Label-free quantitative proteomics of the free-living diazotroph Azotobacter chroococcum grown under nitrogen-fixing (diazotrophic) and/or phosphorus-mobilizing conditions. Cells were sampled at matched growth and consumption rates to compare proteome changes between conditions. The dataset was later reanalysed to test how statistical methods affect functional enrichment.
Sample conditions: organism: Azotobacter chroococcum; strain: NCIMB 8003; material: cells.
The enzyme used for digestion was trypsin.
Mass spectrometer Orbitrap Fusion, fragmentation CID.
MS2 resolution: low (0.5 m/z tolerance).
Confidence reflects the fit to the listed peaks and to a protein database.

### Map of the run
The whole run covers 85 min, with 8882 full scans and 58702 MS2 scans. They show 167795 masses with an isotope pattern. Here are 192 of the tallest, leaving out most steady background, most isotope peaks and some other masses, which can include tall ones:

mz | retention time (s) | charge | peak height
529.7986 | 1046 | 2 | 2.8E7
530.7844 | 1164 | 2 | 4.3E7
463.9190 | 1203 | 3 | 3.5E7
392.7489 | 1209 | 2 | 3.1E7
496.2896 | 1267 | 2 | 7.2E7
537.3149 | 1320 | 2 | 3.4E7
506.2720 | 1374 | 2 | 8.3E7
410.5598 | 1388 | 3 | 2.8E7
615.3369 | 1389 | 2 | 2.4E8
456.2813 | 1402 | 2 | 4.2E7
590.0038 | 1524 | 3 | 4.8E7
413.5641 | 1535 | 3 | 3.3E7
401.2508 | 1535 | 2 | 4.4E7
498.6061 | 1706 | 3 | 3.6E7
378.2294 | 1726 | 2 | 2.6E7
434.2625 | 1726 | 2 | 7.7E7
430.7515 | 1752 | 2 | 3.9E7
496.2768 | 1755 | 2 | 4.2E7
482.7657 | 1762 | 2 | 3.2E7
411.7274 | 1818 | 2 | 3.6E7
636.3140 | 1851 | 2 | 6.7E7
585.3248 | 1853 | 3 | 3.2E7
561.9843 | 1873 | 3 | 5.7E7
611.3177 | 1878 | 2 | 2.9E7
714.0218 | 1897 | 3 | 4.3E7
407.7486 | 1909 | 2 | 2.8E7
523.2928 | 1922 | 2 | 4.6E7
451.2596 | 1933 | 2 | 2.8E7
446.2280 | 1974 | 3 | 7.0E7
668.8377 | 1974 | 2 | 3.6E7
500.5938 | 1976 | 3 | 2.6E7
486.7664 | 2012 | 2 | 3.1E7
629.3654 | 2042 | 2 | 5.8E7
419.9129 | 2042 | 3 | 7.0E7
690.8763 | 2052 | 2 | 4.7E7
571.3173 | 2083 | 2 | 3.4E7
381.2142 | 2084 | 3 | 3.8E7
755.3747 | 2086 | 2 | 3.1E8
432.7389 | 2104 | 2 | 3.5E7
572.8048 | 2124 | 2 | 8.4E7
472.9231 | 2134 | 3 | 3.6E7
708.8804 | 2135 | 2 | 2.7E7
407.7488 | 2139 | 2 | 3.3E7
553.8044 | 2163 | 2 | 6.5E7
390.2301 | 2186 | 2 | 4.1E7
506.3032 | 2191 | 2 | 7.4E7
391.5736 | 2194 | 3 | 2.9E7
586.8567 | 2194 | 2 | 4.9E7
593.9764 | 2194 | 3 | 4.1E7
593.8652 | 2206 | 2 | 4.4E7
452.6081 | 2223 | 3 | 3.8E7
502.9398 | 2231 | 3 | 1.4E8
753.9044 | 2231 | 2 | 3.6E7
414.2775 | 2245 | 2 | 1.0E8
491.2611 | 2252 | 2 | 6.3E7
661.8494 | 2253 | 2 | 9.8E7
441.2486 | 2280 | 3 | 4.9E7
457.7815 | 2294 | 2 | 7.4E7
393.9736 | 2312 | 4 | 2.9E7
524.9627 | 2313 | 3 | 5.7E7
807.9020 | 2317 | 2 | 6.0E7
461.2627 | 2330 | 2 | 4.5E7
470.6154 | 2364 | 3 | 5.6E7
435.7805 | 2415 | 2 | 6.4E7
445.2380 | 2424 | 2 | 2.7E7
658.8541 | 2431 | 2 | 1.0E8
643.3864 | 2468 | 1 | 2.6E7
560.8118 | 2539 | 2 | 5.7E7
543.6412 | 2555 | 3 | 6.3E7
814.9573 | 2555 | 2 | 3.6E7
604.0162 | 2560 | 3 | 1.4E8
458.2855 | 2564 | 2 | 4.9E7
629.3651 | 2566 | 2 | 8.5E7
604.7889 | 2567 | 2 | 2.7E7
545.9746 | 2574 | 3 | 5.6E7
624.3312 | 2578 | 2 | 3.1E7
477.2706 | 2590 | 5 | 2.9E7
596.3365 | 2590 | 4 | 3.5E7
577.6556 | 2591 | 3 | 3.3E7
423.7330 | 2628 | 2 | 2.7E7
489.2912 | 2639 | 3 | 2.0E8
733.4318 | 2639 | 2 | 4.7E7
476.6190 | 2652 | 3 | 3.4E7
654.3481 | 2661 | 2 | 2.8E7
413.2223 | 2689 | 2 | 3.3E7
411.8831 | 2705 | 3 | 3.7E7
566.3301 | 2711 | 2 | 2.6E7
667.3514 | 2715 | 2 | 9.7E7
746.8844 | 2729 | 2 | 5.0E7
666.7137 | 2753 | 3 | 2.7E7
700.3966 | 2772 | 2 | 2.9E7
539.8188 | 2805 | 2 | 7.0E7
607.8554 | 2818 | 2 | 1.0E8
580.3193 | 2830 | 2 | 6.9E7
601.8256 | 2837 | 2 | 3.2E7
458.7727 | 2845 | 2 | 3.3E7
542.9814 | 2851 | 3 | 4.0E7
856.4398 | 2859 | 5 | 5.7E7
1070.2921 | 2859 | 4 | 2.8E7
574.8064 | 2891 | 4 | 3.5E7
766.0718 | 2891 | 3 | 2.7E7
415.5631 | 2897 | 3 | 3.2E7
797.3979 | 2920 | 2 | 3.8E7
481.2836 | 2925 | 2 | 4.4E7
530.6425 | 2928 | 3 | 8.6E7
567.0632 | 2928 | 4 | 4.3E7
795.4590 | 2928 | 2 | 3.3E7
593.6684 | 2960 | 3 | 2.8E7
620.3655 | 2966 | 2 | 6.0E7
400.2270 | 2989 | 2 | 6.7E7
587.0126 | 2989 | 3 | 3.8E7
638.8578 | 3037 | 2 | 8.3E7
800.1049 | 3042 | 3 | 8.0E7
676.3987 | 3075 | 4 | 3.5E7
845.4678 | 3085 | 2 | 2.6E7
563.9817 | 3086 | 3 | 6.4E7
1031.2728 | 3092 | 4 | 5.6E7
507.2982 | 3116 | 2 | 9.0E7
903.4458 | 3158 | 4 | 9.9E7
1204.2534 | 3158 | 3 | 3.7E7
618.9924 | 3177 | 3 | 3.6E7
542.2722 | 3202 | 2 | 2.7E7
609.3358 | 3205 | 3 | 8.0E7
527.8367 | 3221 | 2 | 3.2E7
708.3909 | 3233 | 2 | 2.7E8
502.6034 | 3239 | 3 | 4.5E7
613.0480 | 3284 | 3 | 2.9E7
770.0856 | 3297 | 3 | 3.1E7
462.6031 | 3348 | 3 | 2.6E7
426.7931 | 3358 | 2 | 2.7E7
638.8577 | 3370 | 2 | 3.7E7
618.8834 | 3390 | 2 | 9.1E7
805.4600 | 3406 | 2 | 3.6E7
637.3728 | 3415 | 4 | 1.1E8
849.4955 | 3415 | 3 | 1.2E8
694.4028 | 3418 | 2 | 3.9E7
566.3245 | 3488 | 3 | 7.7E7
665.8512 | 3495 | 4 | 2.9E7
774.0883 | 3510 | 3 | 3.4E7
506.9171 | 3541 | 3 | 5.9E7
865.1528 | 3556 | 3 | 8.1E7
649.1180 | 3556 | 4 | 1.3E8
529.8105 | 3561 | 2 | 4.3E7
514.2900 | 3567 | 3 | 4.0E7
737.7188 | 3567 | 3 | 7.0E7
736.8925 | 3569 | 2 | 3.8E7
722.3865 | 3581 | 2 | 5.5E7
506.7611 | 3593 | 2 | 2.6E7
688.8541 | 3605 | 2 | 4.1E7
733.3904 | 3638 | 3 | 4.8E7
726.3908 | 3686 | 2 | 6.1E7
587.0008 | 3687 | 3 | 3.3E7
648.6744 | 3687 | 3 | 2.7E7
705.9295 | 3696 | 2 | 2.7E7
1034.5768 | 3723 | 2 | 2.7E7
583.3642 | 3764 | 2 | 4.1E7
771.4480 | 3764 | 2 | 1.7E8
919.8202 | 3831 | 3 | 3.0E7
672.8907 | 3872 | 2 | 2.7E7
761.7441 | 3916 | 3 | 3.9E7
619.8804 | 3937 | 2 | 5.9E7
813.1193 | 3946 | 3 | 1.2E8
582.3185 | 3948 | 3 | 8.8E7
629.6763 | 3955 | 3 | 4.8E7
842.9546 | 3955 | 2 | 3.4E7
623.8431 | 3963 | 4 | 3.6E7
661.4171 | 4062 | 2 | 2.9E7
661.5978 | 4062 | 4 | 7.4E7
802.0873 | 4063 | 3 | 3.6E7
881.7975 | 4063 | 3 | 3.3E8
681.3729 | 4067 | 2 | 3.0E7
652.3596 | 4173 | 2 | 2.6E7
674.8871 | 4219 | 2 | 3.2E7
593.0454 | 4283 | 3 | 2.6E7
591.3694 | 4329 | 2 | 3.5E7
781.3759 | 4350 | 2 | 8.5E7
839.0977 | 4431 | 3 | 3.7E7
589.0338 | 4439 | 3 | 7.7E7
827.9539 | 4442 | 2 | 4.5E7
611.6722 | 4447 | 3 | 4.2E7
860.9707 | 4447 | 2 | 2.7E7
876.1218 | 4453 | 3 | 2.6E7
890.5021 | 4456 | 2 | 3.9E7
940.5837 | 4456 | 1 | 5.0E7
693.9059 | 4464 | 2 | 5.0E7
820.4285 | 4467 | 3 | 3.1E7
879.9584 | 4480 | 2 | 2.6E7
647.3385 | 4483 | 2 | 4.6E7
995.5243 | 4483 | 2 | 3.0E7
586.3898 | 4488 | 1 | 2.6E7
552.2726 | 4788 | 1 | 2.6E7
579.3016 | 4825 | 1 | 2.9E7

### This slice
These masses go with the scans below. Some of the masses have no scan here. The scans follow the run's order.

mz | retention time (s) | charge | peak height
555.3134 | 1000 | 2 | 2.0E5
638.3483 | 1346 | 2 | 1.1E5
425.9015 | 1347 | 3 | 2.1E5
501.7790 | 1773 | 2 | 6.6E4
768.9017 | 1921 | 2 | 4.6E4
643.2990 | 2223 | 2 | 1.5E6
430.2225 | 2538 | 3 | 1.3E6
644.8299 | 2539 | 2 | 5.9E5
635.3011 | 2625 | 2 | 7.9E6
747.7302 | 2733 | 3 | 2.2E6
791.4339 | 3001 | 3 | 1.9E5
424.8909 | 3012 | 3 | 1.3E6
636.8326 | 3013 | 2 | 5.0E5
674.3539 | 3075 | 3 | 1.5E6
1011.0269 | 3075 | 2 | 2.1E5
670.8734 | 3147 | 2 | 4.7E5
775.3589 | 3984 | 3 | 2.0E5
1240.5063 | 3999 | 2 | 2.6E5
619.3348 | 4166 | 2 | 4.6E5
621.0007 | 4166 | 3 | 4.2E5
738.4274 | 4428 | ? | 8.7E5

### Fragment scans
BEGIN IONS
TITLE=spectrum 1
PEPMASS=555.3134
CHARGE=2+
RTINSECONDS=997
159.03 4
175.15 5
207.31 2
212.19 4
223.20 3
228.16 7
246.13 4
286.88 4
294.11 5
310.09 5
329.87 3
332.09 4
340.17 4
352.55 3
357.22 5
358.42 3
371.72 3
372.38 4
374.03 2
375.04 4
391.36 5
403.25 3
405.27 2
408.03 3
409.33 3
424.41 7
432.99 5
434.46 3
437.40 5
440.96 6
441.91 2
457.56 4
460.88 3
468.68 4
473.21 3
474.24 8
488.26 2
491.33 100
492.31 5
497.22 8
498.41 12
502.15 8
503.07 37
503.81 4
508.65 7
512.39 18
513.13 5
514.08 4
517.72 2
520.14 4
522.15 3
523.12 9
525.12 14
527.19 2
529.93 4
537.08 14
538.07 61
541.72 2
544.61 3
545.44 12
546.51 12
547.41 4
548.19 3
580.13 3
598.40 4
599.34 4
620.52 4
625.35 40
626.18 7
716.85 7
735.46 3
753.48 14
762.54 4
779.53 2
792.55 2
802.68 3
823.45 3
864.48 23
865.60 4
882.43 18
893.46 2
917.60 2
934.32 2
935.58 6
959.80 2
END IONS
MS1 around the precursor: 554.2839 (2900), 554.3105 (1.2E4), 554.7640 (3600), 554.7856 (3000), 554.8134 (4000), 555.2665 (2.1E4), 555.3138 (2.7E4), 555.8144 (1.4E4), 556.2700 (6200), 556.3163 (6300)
Peak labels:
175.15 → y1 +R
246.13 → y2 +A
512.39 → y4 +HE
625.35 → y5 +L
753.48 → y6 +K
882.43 → y7 +E
598.40 → b5
864.48 → b7 +HE
935.58 → b8 +A
340.17 → b3-NH3
917.60 → b8-H2O
546.51 → p-H2O²⁺
626.18 → y5 iso1
865.60 → b7 iso1
Top hit: VQEKLHEAR
P(correct): 0.99
Lower-ranked matches: none

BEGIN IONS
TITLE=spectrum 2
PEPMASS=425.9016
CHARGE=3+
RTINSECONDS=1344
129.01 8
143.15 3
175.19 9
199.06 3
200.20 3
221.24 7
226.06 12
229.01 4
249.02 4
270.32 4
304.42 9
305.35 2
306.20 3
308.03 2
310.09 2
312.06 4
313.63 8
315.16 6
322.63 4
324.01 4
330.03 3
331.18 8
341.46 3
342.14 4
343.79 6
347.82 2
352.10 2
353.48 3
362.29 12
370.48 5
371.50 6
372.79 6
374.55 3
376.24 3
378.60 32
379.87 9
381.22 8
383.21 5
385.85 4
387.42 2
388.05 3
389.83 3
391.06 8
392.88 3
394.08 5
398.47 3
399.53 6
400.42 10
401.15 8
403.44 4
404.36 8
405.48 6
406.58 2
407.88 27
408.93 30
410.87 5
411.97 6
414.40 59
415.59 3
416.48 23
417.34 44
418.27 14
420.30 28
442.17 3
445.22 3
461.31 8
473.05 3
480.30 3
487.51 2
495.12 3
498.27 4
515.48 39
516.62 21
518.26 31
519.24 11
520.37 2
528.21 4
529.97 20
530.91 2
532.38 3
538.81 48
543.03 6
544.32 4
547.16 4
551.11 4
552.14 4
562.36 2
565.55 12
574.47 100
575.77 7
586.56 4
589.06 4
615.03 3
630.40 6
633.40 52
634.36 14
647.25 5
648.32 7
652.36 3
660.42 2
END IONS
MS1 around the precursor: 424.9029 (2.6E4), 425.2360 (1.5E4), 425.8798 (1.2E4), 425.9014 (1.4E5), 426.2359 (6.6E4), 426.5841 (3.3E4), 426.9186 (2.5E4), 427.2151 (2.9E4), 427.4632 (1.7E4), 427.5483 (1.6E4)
Peak labels:
175.19 → y1 +R
417.34 → y3 +LE
518.26 → y4 +T
633.40 → y5 +D
538.81 → y9²⁺
574.47 → y10²⁺ +A
200.20 → b2 +KA
515.48 → b5 +SMP
379.87 → b7²⁺ +KD
529.97 → y9-H2O²⁺
565.55 → y10-H2O²⁺
420.30 → p-H2O³⁺
519.24 → y4 iso1
634.36 → y5 iso1
Top hit: KASMPKDTLER
P(correct): 0.99
Lower-ranked matches: none

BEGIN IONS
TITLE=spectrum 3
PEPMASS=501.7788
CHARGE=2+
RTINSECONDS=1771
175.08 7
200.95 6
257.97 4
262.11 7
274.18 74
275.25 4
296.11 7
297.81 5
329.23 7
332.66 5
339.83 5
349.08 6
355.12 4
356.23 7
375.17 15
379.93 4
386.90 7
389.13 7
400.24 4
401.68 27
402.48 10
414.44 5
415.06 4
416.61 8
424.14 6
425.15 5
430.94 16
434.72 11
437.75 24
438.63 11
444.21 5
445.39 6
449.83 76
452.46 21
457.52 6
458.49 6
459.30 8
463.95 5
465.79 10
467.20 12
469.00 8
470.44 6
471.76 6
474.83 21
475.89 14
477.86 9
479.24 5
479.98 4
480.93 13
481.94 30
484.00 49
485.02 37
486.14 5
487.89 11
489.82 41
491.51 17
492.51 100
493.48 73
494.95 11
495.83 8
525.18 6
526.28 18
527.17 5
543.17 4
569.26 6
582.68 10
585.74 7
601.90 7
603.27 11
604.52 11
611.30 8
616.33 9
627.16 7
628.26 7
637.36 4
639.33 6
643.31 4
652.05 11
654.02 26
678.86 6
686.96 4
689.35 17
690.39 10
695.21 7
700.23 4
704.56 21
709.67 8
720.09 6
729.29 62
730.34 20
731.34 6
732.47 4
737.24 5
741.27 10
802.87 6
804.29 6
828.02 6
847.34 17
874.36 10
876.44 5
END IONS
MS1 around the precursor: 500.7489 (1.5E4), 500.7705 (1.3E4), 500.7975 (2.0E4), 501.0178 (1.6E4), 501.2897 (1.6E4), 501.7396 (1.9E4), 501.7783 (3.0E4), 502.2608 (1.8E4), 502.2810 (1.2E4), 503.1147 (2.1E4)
Peak labels:
175.08 → y1 +R
274.18 → y2 +V
389.13 → y3 +D
526.28 → y4 +H
689.35 → y5 +Y
401.68 → y6²⁺ +L
452.46 → y7²⁺ +T
729.29 → b6
296.11 → b3-H2O
459.30 → b4-H2O
492.51 → p-H2O²⁺
527.17 → y4 iso1
730.34 → b6 iso1
Top hit: VTLYHDVR
P(correct): 0.98
Lower-ranked matches: none

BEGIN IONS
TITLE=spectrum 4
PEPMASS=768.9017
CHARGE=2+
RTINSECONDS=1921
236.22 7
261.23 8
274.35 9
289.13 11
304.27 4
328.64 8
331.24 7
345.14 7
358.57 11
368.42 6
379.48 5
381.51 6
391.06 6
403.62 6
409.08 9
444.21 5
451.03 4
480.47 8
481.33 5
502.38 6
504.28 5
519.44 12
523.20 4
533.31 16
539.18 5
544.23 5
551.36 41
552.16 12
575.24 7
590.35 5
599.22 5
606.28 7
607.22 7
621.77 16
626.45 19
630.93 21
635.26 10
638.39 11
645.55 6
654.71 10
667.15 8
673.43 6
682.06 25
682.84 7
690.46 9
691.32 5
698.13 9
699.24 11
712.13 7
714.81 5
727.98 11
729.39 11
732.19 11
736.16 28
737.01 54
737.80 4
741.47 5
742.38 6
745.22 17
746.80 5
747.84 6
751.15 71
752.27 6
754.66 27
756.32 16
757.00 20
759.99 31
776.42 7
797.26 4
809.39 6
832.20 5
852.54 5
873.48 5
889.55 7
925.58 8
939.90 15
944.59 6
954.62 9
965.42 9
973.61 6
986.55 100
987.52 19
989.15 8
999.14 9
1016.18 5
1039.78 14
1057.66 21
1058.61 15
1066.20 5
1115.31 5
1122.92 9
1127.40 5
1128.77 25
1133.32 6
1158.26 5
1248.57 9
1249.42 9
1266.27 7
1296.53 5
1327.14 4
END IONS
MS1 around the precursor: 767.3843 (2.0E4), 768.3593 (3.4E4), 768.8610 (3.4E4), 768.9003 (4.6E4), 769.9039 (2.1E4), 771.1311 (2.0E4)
Peak labels:
289.13 → y2 +NR
590.35 → y5 +SVD
776.42 → y7 +VS
889.55 → y8 +L
986.55 → y9 +P
1057.66 → y10 +A
1128.77 → y11 +A
409.08 → b4
480.47 → b5 +A
551.36 → b6 +A
1248.57 → b13
533.31 → b6-H2O
682.06 → y13²⁺ or b14²⁺
759.99 → p-H2O²⁺
552.16 → b6 iso1
987.52 → y9 iso1
1058.61 → y10 iso1
1249.42 → b13 iso1
Top hit: SSPHAAPLVSSVDNR
P(correct): 0.95
Lower-ranked matches: none

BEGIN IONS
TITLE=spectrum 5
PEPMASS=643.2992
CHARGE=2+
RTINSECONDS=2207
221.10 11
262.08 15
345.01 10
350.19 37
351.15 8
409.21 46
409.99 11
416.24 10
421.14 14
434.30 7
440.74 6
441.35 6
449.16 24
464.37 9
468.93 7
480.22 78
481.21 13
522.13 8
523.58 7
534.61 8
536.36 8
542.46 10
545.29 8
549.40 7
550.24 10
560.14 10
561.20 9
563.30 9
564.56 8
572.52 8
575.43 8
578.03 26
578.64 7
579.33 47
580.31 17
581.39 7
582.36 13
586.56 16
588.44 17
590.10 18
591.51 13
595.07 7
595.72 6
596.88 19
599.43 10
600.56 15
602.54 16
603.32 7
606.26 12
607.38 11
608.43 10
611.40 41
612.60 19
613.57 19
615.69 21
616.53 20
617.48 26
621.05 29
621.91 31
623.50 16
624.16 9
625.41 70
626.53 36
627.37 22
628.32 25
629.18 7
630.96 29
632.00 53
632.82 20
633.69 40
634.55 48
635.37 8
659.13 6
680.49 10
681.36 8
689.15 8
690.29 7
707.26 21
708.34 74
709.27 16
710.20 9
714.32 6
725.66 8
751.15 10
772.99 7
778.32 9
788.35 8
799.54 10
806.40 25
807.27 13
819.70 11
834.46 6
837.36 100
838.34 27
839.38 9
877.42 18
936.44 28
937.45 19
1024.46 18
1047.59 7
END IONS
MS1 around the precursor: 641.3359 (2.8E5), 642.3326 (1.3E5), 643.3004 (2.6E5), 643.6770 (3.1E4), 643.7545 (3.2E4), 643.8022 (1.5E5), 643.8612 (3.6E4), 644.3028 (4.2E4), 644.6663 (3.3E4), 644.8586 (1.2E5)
Peak labels:
262.08 → y2 +SR
409.21 → y3 +M[Oxidation]
480.22 → y4 +A
579.33 → y5 +V
708.34 → y6 +E
837.36 → y7 +E
936.44 → y8 +V
468.93 → y8²⁺
221.10 → b2 +YG
350.19 → b3 +E
449.16 → b4 +V
707.26 → b6 +EE
806.40 → b7 +V
877.42 → b8 +A
1024.46 → b9 +M[Oxidation]
1047.59 → y9-H2O
788.35 → b7-H2O
421.14 → a4
634.55 → p-H2O²⁺
351.15 → b3 iso1
481.21 → y4 iso1
580.31 → y5 iso1
709.27 → y6 iso1
807.27 → b7 iso1
838.34 → y7 iso1
937.45 → y8 iso1
Top hit: YGEVEEVAM[Oxidation]SR
P(correct): 0.99
Lower-ranked matches: none

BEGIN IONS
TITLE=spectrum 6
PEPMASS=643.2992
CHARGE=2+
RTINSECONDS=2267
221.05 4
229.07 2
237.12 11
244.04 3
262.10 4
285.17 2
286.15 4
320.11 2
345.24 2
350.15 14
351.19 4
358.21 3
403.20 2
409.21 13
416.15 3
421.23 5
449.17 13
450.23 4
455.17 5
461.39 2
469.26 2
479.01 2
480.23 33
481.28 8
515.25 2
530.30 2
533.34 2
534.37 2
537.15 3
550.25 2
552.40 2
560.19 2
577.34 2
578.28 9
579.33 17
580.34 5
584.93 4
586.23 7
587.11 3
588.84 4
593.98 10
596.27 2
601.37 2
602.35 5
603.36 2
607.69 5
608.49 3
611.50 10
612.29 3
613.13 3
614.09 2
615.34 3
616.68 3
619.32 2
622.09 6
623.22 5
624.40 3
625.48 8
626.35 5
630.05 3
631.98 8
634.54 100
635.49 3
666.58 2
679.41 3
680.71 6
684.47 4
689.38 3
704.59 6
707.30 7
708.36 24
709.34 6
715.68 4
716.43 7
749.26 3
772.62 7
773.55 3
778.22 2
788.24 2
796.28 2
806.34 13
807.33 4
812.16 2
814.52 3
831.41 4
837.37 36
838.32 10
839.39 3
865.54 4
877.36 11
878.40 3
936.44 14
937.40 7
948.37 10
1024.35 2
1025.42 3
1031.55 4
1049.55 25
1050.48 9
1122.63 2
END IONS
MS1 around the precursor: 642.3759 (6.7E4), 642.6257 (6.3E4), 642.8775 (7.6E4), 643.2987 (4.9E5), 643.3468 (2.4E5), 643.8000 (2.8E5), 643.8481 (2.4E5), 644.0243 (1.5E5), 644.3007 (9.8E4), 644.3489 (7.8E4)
The same precursor as scan 5. Shared peaks include scan 5's b9, y2, y3, y4, y5, y6, y7 and y8.
Peak labels:
262.10 → y2 +SR
409.21 → y3 +M[Oxidation]
480.23 → y4 +A
579.33 → y5 +V
708.36 → y6 +E
837.37 → y7 +E
936.44 → y8 +V
221.05 → b2 +YG
350.15 → b3 +E
449.17 → b4 +V
578.28 → b5 +E
707.30 → b6 +E
806.34 → b7 +V
877.36 → b8 +A
1024.35 → b9 +M[Oxidation]
560.19 → b5-H2O
689.38 → b6-H2O
421.23 → a4
634.54 → p-H2O²⁺
351.19 → b3 iso1
450.23 → b4 iso1
481.28 → y4 iso1
580.34 → y5 iso1
709.34 → y6 iso1
807.33 → b7 iso1
838.32 → y7 iso1
878.40 → b8 iso1
937.40 → y8 iso1
Top hit: YGEVEEVAM[Oxidation]SR
P(correct): 0.99
Lower-ranked matches: none

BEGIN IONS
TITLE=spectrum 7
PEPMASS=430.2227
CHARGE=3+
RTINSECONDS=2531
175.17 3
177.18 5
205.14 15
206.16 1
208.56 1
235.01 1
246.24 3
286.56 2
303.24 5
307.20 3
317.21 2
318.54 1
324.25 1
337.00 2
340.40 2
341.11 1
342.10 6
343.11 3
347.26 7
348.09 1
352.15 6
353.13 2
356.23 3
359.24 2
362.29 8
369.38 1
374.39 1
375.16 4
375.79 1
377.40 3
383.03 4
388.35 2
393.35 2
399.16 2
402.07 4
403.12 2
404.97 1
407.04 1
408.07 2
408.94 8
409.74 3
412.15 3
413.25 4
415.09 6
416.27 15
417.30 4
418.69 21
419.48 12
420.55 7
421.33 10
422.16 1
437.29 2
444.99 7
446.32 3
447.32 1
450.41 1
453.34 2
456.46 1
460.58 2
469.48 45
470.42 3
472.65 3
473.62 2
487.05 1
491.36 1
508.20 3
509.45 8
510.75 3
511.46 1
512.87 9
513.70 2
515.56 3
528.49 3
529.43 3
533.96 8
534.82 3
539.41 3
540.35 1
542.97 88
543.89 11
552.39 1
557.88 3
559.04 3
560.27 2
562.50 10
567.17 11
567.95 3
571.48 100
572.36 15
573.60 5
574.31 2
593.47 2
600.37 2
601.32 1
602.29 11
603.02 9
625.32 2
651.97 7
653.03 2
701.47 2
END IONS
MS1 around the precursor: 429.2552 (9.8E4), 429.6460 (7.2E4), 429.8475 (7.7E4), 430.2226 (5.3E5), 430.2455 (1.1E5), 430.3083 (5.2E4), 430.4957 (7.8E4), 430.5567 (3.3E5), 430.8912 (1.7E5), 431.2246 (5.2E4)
Peak labels:
175.17 → y1 +R
508.20 → y4 +AM[Oxidation]D
418.69 → y7²⁺ +SLK
469.48 → y8²⁺ +T
542.97 → y9²⁺ +F
571.48 → y10²⁺ +G
205.14 → b2 +FG
352.15 → b3 +F
453.34 → b4 +T
562.50 → y10-H2O²⁺
353.13 → b3 iso1
Top hit: FGFTSLKAM[Oxidation]DR
P(correct): 0.99
Lower-ranked matches: none

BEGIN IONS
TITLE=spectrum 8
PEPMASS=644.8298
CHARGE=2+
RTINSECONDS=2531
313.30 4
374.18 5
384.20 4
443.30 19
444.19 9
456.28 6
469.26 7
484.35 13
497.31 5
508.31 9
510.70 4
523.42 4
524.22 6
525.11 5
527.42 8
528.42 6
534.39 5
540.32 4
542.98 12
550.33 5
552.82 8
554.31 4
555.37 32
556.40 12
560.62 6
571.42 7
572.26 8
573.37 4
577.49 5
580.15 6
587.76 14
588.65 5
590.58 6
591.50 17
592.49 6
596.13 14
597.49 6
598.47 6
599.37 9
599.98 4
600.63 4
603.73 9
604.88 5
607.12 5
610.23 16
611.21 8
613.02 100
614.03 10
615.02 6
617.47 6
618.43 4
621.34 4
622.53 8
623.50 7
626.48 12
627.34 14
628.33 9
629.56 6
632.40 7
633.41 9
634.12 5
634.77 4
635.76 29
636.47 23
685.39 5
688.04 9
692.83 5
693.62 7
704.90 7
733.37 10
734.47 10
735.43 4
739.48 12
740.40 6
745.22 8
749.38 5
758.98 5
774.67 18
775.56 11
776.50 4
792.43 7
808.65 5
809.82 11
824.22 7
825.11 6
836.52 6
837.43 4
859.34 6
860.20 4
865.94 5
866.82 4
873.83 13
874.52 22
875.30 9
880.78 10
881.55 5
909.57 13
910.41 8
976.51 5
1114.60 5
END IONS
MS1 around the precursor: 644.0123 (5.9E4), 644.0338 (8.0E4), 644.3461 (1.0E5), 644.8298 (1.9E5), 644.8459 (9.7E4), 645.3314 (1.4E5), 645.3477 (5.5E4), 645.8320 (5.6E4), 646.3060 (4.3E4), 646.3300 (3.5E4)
Peak labels:
508.31 → y4
749.38 → y6 +LK
836.52 → y7 +S
542.98 → y9²⁺ +FT
540.32 → b5
1114.60 → b10
635.76 → p-H2O²⁺
837.43 → y7 iso1
Top hit: FGFTSLKAM[Oxidation]DR
P(correct): 0.90
Lower-ranked matches: none

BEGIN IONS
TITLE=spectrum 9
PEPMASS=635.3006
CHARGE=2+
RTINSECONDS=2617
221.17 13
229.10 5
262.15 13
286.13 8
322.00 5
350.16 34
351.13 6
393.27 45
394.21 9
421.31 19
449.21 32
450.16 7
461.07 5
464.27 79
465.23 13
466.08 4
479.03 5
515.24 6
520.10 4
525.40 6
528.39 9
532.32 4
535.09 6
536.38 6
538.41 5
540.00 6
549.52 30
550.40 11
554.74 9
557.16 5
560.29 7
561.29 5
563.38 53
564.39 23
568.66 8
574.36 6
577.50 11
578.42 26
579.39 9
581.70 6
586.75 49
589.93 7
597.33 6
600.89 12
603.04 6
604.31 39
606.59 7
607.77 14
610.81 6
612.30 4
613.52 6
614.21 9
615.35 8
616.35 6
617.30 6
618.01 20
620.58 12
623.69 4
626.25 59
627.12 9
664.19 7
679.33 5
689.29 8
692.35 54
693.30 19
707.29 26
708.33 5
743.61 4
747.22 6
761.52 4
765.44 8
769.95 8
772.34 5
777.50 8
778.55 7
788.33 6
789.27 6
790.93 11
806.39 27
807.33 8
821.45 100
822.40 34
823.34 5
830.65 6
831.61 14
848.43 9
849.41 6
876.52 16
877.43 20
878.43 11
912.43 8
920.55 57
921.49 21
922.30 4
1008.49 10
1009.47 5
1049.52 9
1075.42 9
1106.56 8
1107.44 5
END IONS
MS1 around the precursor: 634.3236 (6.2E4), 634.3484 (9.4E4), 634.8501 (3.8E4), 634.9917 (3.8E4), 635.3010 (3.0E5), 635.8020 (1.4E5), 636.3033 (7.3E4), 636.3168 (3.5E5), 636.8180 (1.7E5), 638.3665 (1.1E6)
Against scan 5, this peptide measures about 16.00 Da lighter. Recurring here: that scan's b2, b3, b4, b6, b7, b8 and y2. Shifted by that mass: scan 5's b9 to 1008.49, y3 to 393.27, y4 to 464.27, y5 to 563.38, y6 to 692.35.
Peak labels:
262.15 → y2 +SR
393.27 → y3 +M
464.27 → y4 +A
563.38 → y5 +V
692.35 → y6 +E
821.45 → y7 +E
920.55 → y8 +V
1049.52 → y9 +E
1106.56 → y10 +G
221.17 → b2 +YG
350.16 → b3 +E
449.21 → b4 +V
578.42 → b5 +E
707.29 → b6 +E
806.39 → b7 +V
877.43 → b8 +A
1008.49 → b9 +M
560.29 → b5-H2O
689.29 → b6-H2O
788.33 → b7-H2O
421.31 → a4
679.33 → a6
626.25 → p-H2O²⁺
351.13 → b3 iso1
394.21 → y3 iso1
450.16 → b4 iso1
465.23 → y4 iso1
564.39 → y5 iso1
579.39 → b5 iso1
693.30 → y6 iso1
708.33 → b6 iso1
807.33 → b7 iso1
822.40 → y7 iso1
878.43 → b8 iso1
921.49 → y8 iso1
1009.47 → b9 iso1
1107.44 → y10 iso1
Top hit: YGEVEEVAMSR
P(correct): 0.99
Lower-ranked matches: none

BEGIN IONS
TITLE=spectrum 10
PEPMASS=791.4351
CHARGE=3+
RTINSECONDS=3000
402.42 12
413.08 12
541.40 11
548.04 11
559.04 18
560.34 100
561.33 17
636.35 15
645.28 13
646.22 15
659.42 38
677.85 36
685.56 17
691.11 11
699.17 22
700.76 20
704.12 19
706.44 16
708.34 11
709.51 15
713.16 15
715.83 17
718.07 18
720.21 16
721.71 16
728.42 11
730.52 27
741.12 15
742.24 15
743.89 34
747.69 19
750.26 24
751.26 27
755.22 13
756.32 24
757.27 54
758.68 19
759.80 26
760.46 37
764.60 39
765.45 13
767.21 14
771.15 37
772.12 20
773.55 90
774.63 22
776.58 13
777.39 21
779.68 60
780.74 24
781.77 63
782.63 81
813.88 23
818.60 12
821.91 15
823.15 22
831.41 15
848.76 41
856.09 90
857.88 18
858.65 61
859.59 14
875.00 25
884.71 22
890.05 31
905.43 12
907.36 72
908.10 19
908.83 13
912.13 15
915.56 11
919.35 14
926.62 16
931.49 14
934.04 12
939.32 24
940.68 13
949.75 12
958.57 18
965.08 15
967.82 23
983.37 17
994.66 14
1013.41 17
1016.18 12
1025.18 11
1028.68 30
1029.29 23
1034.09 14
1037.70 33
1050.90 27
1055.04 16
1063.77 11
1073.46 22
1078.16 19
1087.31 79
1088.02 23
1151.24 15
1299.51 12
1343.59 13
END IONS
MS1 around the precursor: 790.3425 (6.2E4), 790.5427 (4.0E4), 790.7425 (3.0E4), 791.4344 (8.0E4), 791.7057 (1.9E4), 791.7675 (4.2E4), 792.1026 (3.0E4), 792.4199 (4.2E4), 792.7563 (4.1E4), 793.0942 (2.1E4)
Peak labels:
402.42 → y3 +LNR
560.34 → y5 +GT
659.42 → y6 +V
730.52 → y7 +A
831.41 → y8 +T
1073.46 → y10 +LE
751.26 → y15²⁺
779.68 → y16²⁺ +G
823.15 → y17²⁺ +S
858.65 → y18²⁺ +A
958.57 → y20²⁺ +SI
1037.70 → y22²⁺ +SA
1087.31 → y23²⁺ +V
1151.24 → y24²⁺ +Q
728.42 → b8
821.91 → b18²⁺
907.36 → b20²⁺ +AV
561.33 → y5 iso1
Top hit: AQVSASIASGGANGKLETAVGTLNR
P(correct): 0.99
Lower-ranked matches: none

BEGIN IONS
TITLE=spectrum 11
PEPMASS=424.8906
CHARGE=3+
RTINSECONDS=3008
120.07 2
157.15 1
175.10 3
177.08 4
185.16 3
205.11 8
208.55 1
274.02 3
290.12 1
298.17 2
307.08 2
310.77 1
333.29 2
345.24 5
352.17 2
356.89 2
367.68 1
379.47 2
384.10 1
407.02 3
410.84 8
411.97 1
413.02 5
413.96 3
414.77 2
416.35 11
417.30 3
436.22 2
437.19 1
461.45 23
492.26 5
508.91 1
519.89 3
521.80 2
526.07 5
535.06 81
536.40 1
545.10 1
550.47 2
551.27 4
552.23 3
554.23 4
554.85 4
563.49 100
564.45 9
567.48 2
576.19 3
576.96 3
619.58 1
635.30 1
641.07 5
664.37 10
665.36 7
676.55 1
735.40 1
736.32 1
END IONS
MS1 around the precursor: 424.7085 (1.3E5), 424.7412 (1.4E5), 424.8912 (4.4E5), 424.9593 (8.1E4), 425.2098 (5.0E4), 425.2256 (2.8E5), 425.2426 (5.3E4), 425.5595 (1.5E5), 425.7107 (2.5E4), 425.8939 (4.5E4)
Against scan 7, this peptide measures about 16.00 Da lighter. Shared peaks include scan 7's b2, b3 and y1. Shifted by that mass, divided by the ion's charge: that scan's y7²⁺ to 410.84, y8²⁺ to 461.45, y9²⁺ to 535.06, y10²⁺ to 563.49.
Peak labels:
175.10 → y1 +R
410.84 → y7²⁺
461.45 → y8²⁺ +T
535.06 → y9²⁺ +F
563.49 → y10²⁺ +G
205.11 → b2 +FG
352.17 → b3 +F
177.08 → a2
Top hit: FGFTSLKAMDR
P(correct): 0.99
Lower-ranked matches: none

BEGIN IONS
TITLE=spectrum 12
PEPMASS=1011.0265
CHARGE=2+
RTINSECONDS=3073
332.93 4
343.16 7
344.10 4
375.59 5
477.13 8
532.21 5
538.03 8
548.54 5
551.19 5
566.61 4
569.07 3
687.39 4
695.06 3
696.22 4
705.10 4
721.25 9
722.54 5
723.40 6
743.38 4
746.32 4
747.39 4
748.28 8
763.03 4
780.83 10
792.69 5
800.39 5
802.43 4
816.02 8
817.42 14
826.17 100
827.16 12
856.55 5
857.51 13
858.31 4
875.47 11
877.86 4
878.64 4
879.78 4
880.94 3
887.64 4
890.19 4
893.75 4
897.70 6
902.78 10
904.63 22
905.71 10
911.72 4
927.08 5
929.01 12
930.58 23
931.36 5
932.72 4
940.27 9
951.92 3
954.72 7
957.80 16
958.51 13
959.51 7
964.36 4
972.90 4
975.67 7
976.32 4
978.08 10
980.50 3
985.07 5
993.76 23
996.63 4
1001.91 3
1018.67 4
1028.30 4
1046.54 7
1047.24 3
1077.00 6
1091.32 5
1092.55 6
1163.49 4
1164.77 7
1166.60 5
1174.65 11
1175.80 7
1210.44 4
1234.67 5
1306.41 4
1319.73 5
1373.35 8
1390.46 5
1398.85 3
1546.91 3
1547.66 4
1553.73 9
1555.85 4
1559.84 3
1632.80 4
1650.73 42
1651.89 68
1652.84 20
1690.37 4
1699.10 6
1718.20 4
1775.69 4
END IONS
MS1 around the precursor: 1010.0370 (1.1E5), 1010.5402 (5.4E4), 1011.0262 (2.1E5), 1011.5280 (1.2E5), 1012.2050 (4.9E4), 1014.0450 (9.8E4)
Peak labels:
746.32 → y7
817.42 → y8 +A
930.58 → y9 +I
1174.65 → y11 +ED
1553.73 → y14 +YTD
1650.73 → y15 +P
826.17 → y15²⁺
875.47 → y16²⁺ +V
1559.84 → b15
780.83 → b15²⁺
800.39 → y8-NH3
1632.80 → y15-H2O
958.51 → b9-H2O
929.01 → b18-H2O²⁺
343.16 → a4
959.51 → b9-H2O iso1
1175.80 → y11 iso1
Top hit: TLGVPYTDEDIAGARESVK
P(correct): 0.99
Lower-ranked matches: none

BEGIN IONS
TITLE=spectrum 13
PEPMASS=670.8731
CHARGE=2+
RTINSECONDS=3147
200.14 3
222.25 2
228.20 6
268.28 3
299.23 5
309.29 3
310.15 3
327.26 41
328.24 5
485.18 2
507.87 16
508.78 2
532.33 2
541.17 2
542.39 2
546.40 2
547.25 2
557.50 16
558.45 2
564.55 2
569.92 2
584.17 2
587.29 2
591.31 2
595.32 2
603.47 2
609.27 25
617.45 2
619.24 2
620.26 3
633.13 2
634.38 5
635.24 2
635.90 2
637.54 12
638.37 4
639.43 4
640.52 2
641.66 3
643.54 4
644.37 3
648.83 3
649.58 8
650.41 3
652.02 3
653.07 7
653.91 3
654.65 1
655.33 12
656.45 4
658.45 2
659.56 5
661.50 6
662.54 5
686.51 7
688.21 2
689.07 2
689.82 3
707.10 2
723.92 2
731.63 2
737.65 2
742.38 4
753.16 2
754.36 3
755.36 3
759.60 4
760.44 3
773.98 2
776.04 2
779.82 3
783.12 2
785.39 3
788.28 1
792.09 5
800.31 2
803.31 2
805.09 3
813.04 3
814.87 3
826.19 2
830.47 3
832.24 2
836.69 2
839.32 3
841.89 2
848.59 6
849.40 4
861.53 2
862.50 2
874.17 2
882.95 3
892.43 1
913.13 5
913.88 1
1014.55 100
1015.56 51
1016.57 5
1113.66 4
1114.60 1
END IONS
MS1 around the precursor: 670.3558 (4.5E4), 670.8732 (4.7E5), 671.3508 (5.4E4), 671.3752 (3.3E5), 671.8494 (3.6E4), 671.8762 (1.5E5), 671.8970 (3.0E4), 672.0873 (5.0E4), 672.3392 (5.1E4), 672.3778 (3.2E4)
Peak labels:
655.33 → y6
1014.55 → y9 +PYV
507.87 → y9²⁺
1113.66 → y10 +V
557.50 → y10²⁺
228.20 → b2 +NL
327.26 → b3 +V
686.51 → b6 +PYV
309.29 → b3-H2O
200.14 → a2
299.23 → a3
656.45 → y6 iso1
1015.56 → y9 iso1
1114.60 → y10 iso1
Top hit: NLVPYVPGEQPK
P(correct): 0.90
Lower-ranked matches: none

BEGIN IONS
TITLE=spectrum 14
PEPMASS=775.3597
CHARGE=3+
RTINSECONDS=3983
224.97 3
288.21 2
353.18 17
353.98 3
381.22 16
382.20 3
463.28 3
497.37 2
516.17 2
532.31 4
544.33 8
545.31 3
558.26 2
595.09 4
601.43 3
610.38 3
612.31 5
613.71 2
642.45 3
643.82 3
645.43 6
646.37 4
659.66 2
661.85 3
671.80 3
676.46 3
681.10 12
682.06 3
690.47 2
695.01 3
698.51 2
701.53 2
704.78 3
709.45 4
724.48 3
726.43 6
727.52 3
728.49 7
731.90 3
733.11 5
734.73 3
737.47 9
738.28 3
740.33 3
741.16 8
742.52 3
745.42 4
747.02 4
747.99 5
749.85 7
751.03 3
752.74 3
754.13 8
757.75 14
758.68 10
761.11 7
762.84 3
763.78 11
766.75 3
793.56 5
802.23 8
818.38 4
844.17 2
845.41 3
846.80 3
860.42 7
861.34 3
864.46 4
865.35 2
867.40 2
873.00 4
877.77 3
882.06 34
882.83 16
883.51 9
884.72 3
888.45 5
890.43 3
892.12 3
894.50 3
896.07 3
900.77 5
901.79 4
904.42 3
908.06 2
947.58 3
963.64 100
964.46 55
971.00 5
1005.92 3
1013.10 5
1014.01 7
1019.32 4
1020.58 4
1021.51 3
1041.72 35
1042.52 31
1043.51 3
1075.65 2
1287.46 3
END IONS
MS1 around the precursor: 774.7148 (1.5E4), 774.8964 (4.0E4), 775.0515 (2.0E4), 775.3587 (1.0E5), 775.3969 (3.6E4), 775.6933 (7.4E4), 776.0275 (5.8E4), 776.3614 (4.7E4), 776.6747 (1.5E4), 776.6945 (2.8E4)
Peak labels:
288.21 → y2 +IR
532.31 → y4 +ED
864.46 → y7 +MSN
681.10 → y11²⁺
737.47 → y12²⁺ +L
882.06 → y14²⁺ +C[Carbamidomethyl]E
963.64 → y15²⁺ +Y
1041.72 → y17²⁺ +GV
381.22 → b4-H2O
544.33 → b5-H2O
382.20 → b4-H2O iso1
545.31 → b5-H2O iso1
865.35 → y7 iso1
Top hit: EIGVYC[Carbamidomethyl]ELHPFDMSNEDIR
P(correct): 0.99
Lower-ranked matches: none

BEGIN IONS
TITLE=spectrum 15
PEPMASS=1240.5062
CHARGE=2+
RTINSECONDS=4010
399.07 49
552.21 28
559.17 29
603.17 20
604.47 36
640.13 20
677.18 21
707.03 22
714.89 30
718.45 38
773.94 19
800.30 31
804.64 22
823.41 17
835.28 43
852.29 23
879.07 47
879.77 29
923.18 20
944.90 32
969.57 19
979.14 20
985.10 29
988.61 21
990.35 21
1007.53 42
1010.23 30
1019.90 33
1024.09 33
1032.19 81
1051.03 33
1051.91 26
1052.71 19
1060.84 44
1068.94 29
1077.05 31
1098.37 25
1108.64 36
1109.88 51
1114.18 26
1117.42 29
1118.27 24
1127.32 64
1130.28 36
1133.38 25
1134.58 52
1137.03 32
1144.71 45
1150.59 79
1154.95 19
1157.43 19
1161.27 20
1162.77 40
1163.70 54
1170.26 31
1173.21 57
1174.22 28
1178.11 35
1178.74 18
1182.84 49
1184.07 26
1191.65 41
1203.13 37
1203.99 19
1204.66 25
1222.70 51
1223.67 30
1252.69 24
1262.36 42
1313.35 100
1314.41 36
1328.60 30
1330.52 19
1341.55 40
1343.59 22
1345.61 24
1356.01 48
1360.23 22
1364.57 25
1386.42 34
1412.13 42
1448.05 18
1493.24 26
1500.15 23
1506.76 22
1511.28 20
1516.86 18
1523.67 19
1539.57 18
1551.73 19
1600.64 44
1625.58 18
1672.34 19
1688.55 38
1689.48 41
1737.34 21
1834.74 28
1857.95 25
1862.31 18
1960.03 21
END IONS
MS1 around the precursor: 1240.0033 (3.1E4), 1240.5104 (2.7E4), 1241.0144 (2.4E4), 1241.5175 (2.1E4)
Peak labels: no assignments
Top hit: unassigned

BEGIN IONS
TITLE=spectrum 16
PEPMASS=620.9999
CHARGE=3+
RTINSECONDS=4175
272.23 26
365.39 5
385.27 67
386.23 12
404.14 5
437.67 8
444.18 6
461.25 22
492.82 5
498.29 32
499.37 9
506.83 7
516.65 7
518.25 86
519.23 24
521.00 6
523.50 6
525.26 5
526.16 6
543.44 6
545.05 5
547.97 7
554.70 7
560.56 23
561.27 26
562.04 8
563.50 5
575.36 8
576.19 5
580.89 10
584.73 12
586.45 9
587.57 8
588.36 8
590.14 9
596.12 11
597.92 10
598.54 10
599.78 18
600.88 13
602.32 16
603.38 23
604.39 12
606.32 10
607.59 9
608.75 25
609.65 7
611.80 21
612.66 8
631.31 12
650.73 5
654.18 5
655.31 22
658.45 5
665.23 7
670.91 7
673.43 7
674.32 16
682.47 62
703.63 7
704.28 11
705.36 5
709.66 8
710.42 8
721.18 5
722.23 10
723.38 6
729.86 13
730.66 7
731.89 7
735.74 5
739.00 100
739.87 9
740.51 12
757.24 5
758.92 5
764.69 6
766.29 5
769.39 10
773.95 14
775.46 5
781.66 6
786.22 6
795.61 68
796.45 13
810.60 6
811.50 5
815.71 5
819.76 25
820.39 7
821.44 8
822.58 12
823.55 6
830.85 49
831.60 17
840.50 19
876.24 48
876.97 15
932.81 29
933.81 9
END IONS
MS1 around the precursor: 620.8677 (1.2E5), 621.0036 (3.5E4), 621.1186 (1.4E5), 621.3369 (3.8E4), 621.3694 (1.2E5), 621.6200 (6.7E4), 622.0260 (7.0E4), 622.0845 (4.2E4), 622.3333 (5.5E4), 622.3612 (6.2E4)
Peak labels:
272.23 → y2 +PR
385.27 → y3 +L
498.29 → y4 +I
740.51 → y6 +EL
722.23 → y14²⁺
575.36 → b5
704.28 → b6 +E
775.46 → b7 +A
561.27 → b11²⁺
682.47 → b13²⁺ +EL
739.00 → b14²⁺ +I
795.61 → b15²⁺ +L
386.23 → y3 iso1
499.37 → y4 iso1
705.36 → b6 iso1
Top hit: RFDGVEAGSMAELILPR
P(correct): 0.95
Lower-ranked matches: none

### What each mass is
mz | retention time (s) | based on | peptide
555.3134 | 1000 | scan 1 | VQEKLHEAR
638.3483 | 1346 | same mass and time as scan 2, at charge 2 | KASMPKDTLER
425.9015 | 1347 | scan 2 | KASMPKDTLER
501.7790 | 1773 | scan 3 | VTLYHDVR
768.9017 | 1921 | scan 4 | SSPHAAPLVSSVDNR
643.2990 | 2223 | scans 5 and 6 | YGEVEEVAM[Oxidation]SR
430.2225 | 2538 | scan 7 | FGFTSLKAM[Oxidation]DR
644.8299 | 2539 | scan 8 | FGFTSLKAM[Oxidation]DR
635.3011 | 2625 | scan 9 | YGEVEEVAMSR
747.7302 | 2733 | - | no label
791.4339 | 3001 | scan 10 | AQVSASIASGGANGKLETAVGTLNR
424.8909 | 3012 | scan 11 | FGFTSLKAMDR
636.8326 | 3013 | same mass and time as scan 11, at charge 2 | FGFTSLKAMDR
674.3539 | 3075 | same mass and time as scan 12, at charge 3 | TLGVPYTDEDIAGARESVK
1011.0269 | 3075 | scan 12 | TLGVPYTDEDIAGARESVK
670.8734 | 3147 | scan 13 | NLVPYVPGEQPK
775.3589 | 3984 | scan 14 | EIGVYC[Carbamidomethyl]ELHPFDMSNEDIR
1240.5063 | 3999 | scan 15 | no label
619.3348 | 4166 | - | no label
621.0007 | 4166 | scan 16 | RFDGVEAGSMAELILPR
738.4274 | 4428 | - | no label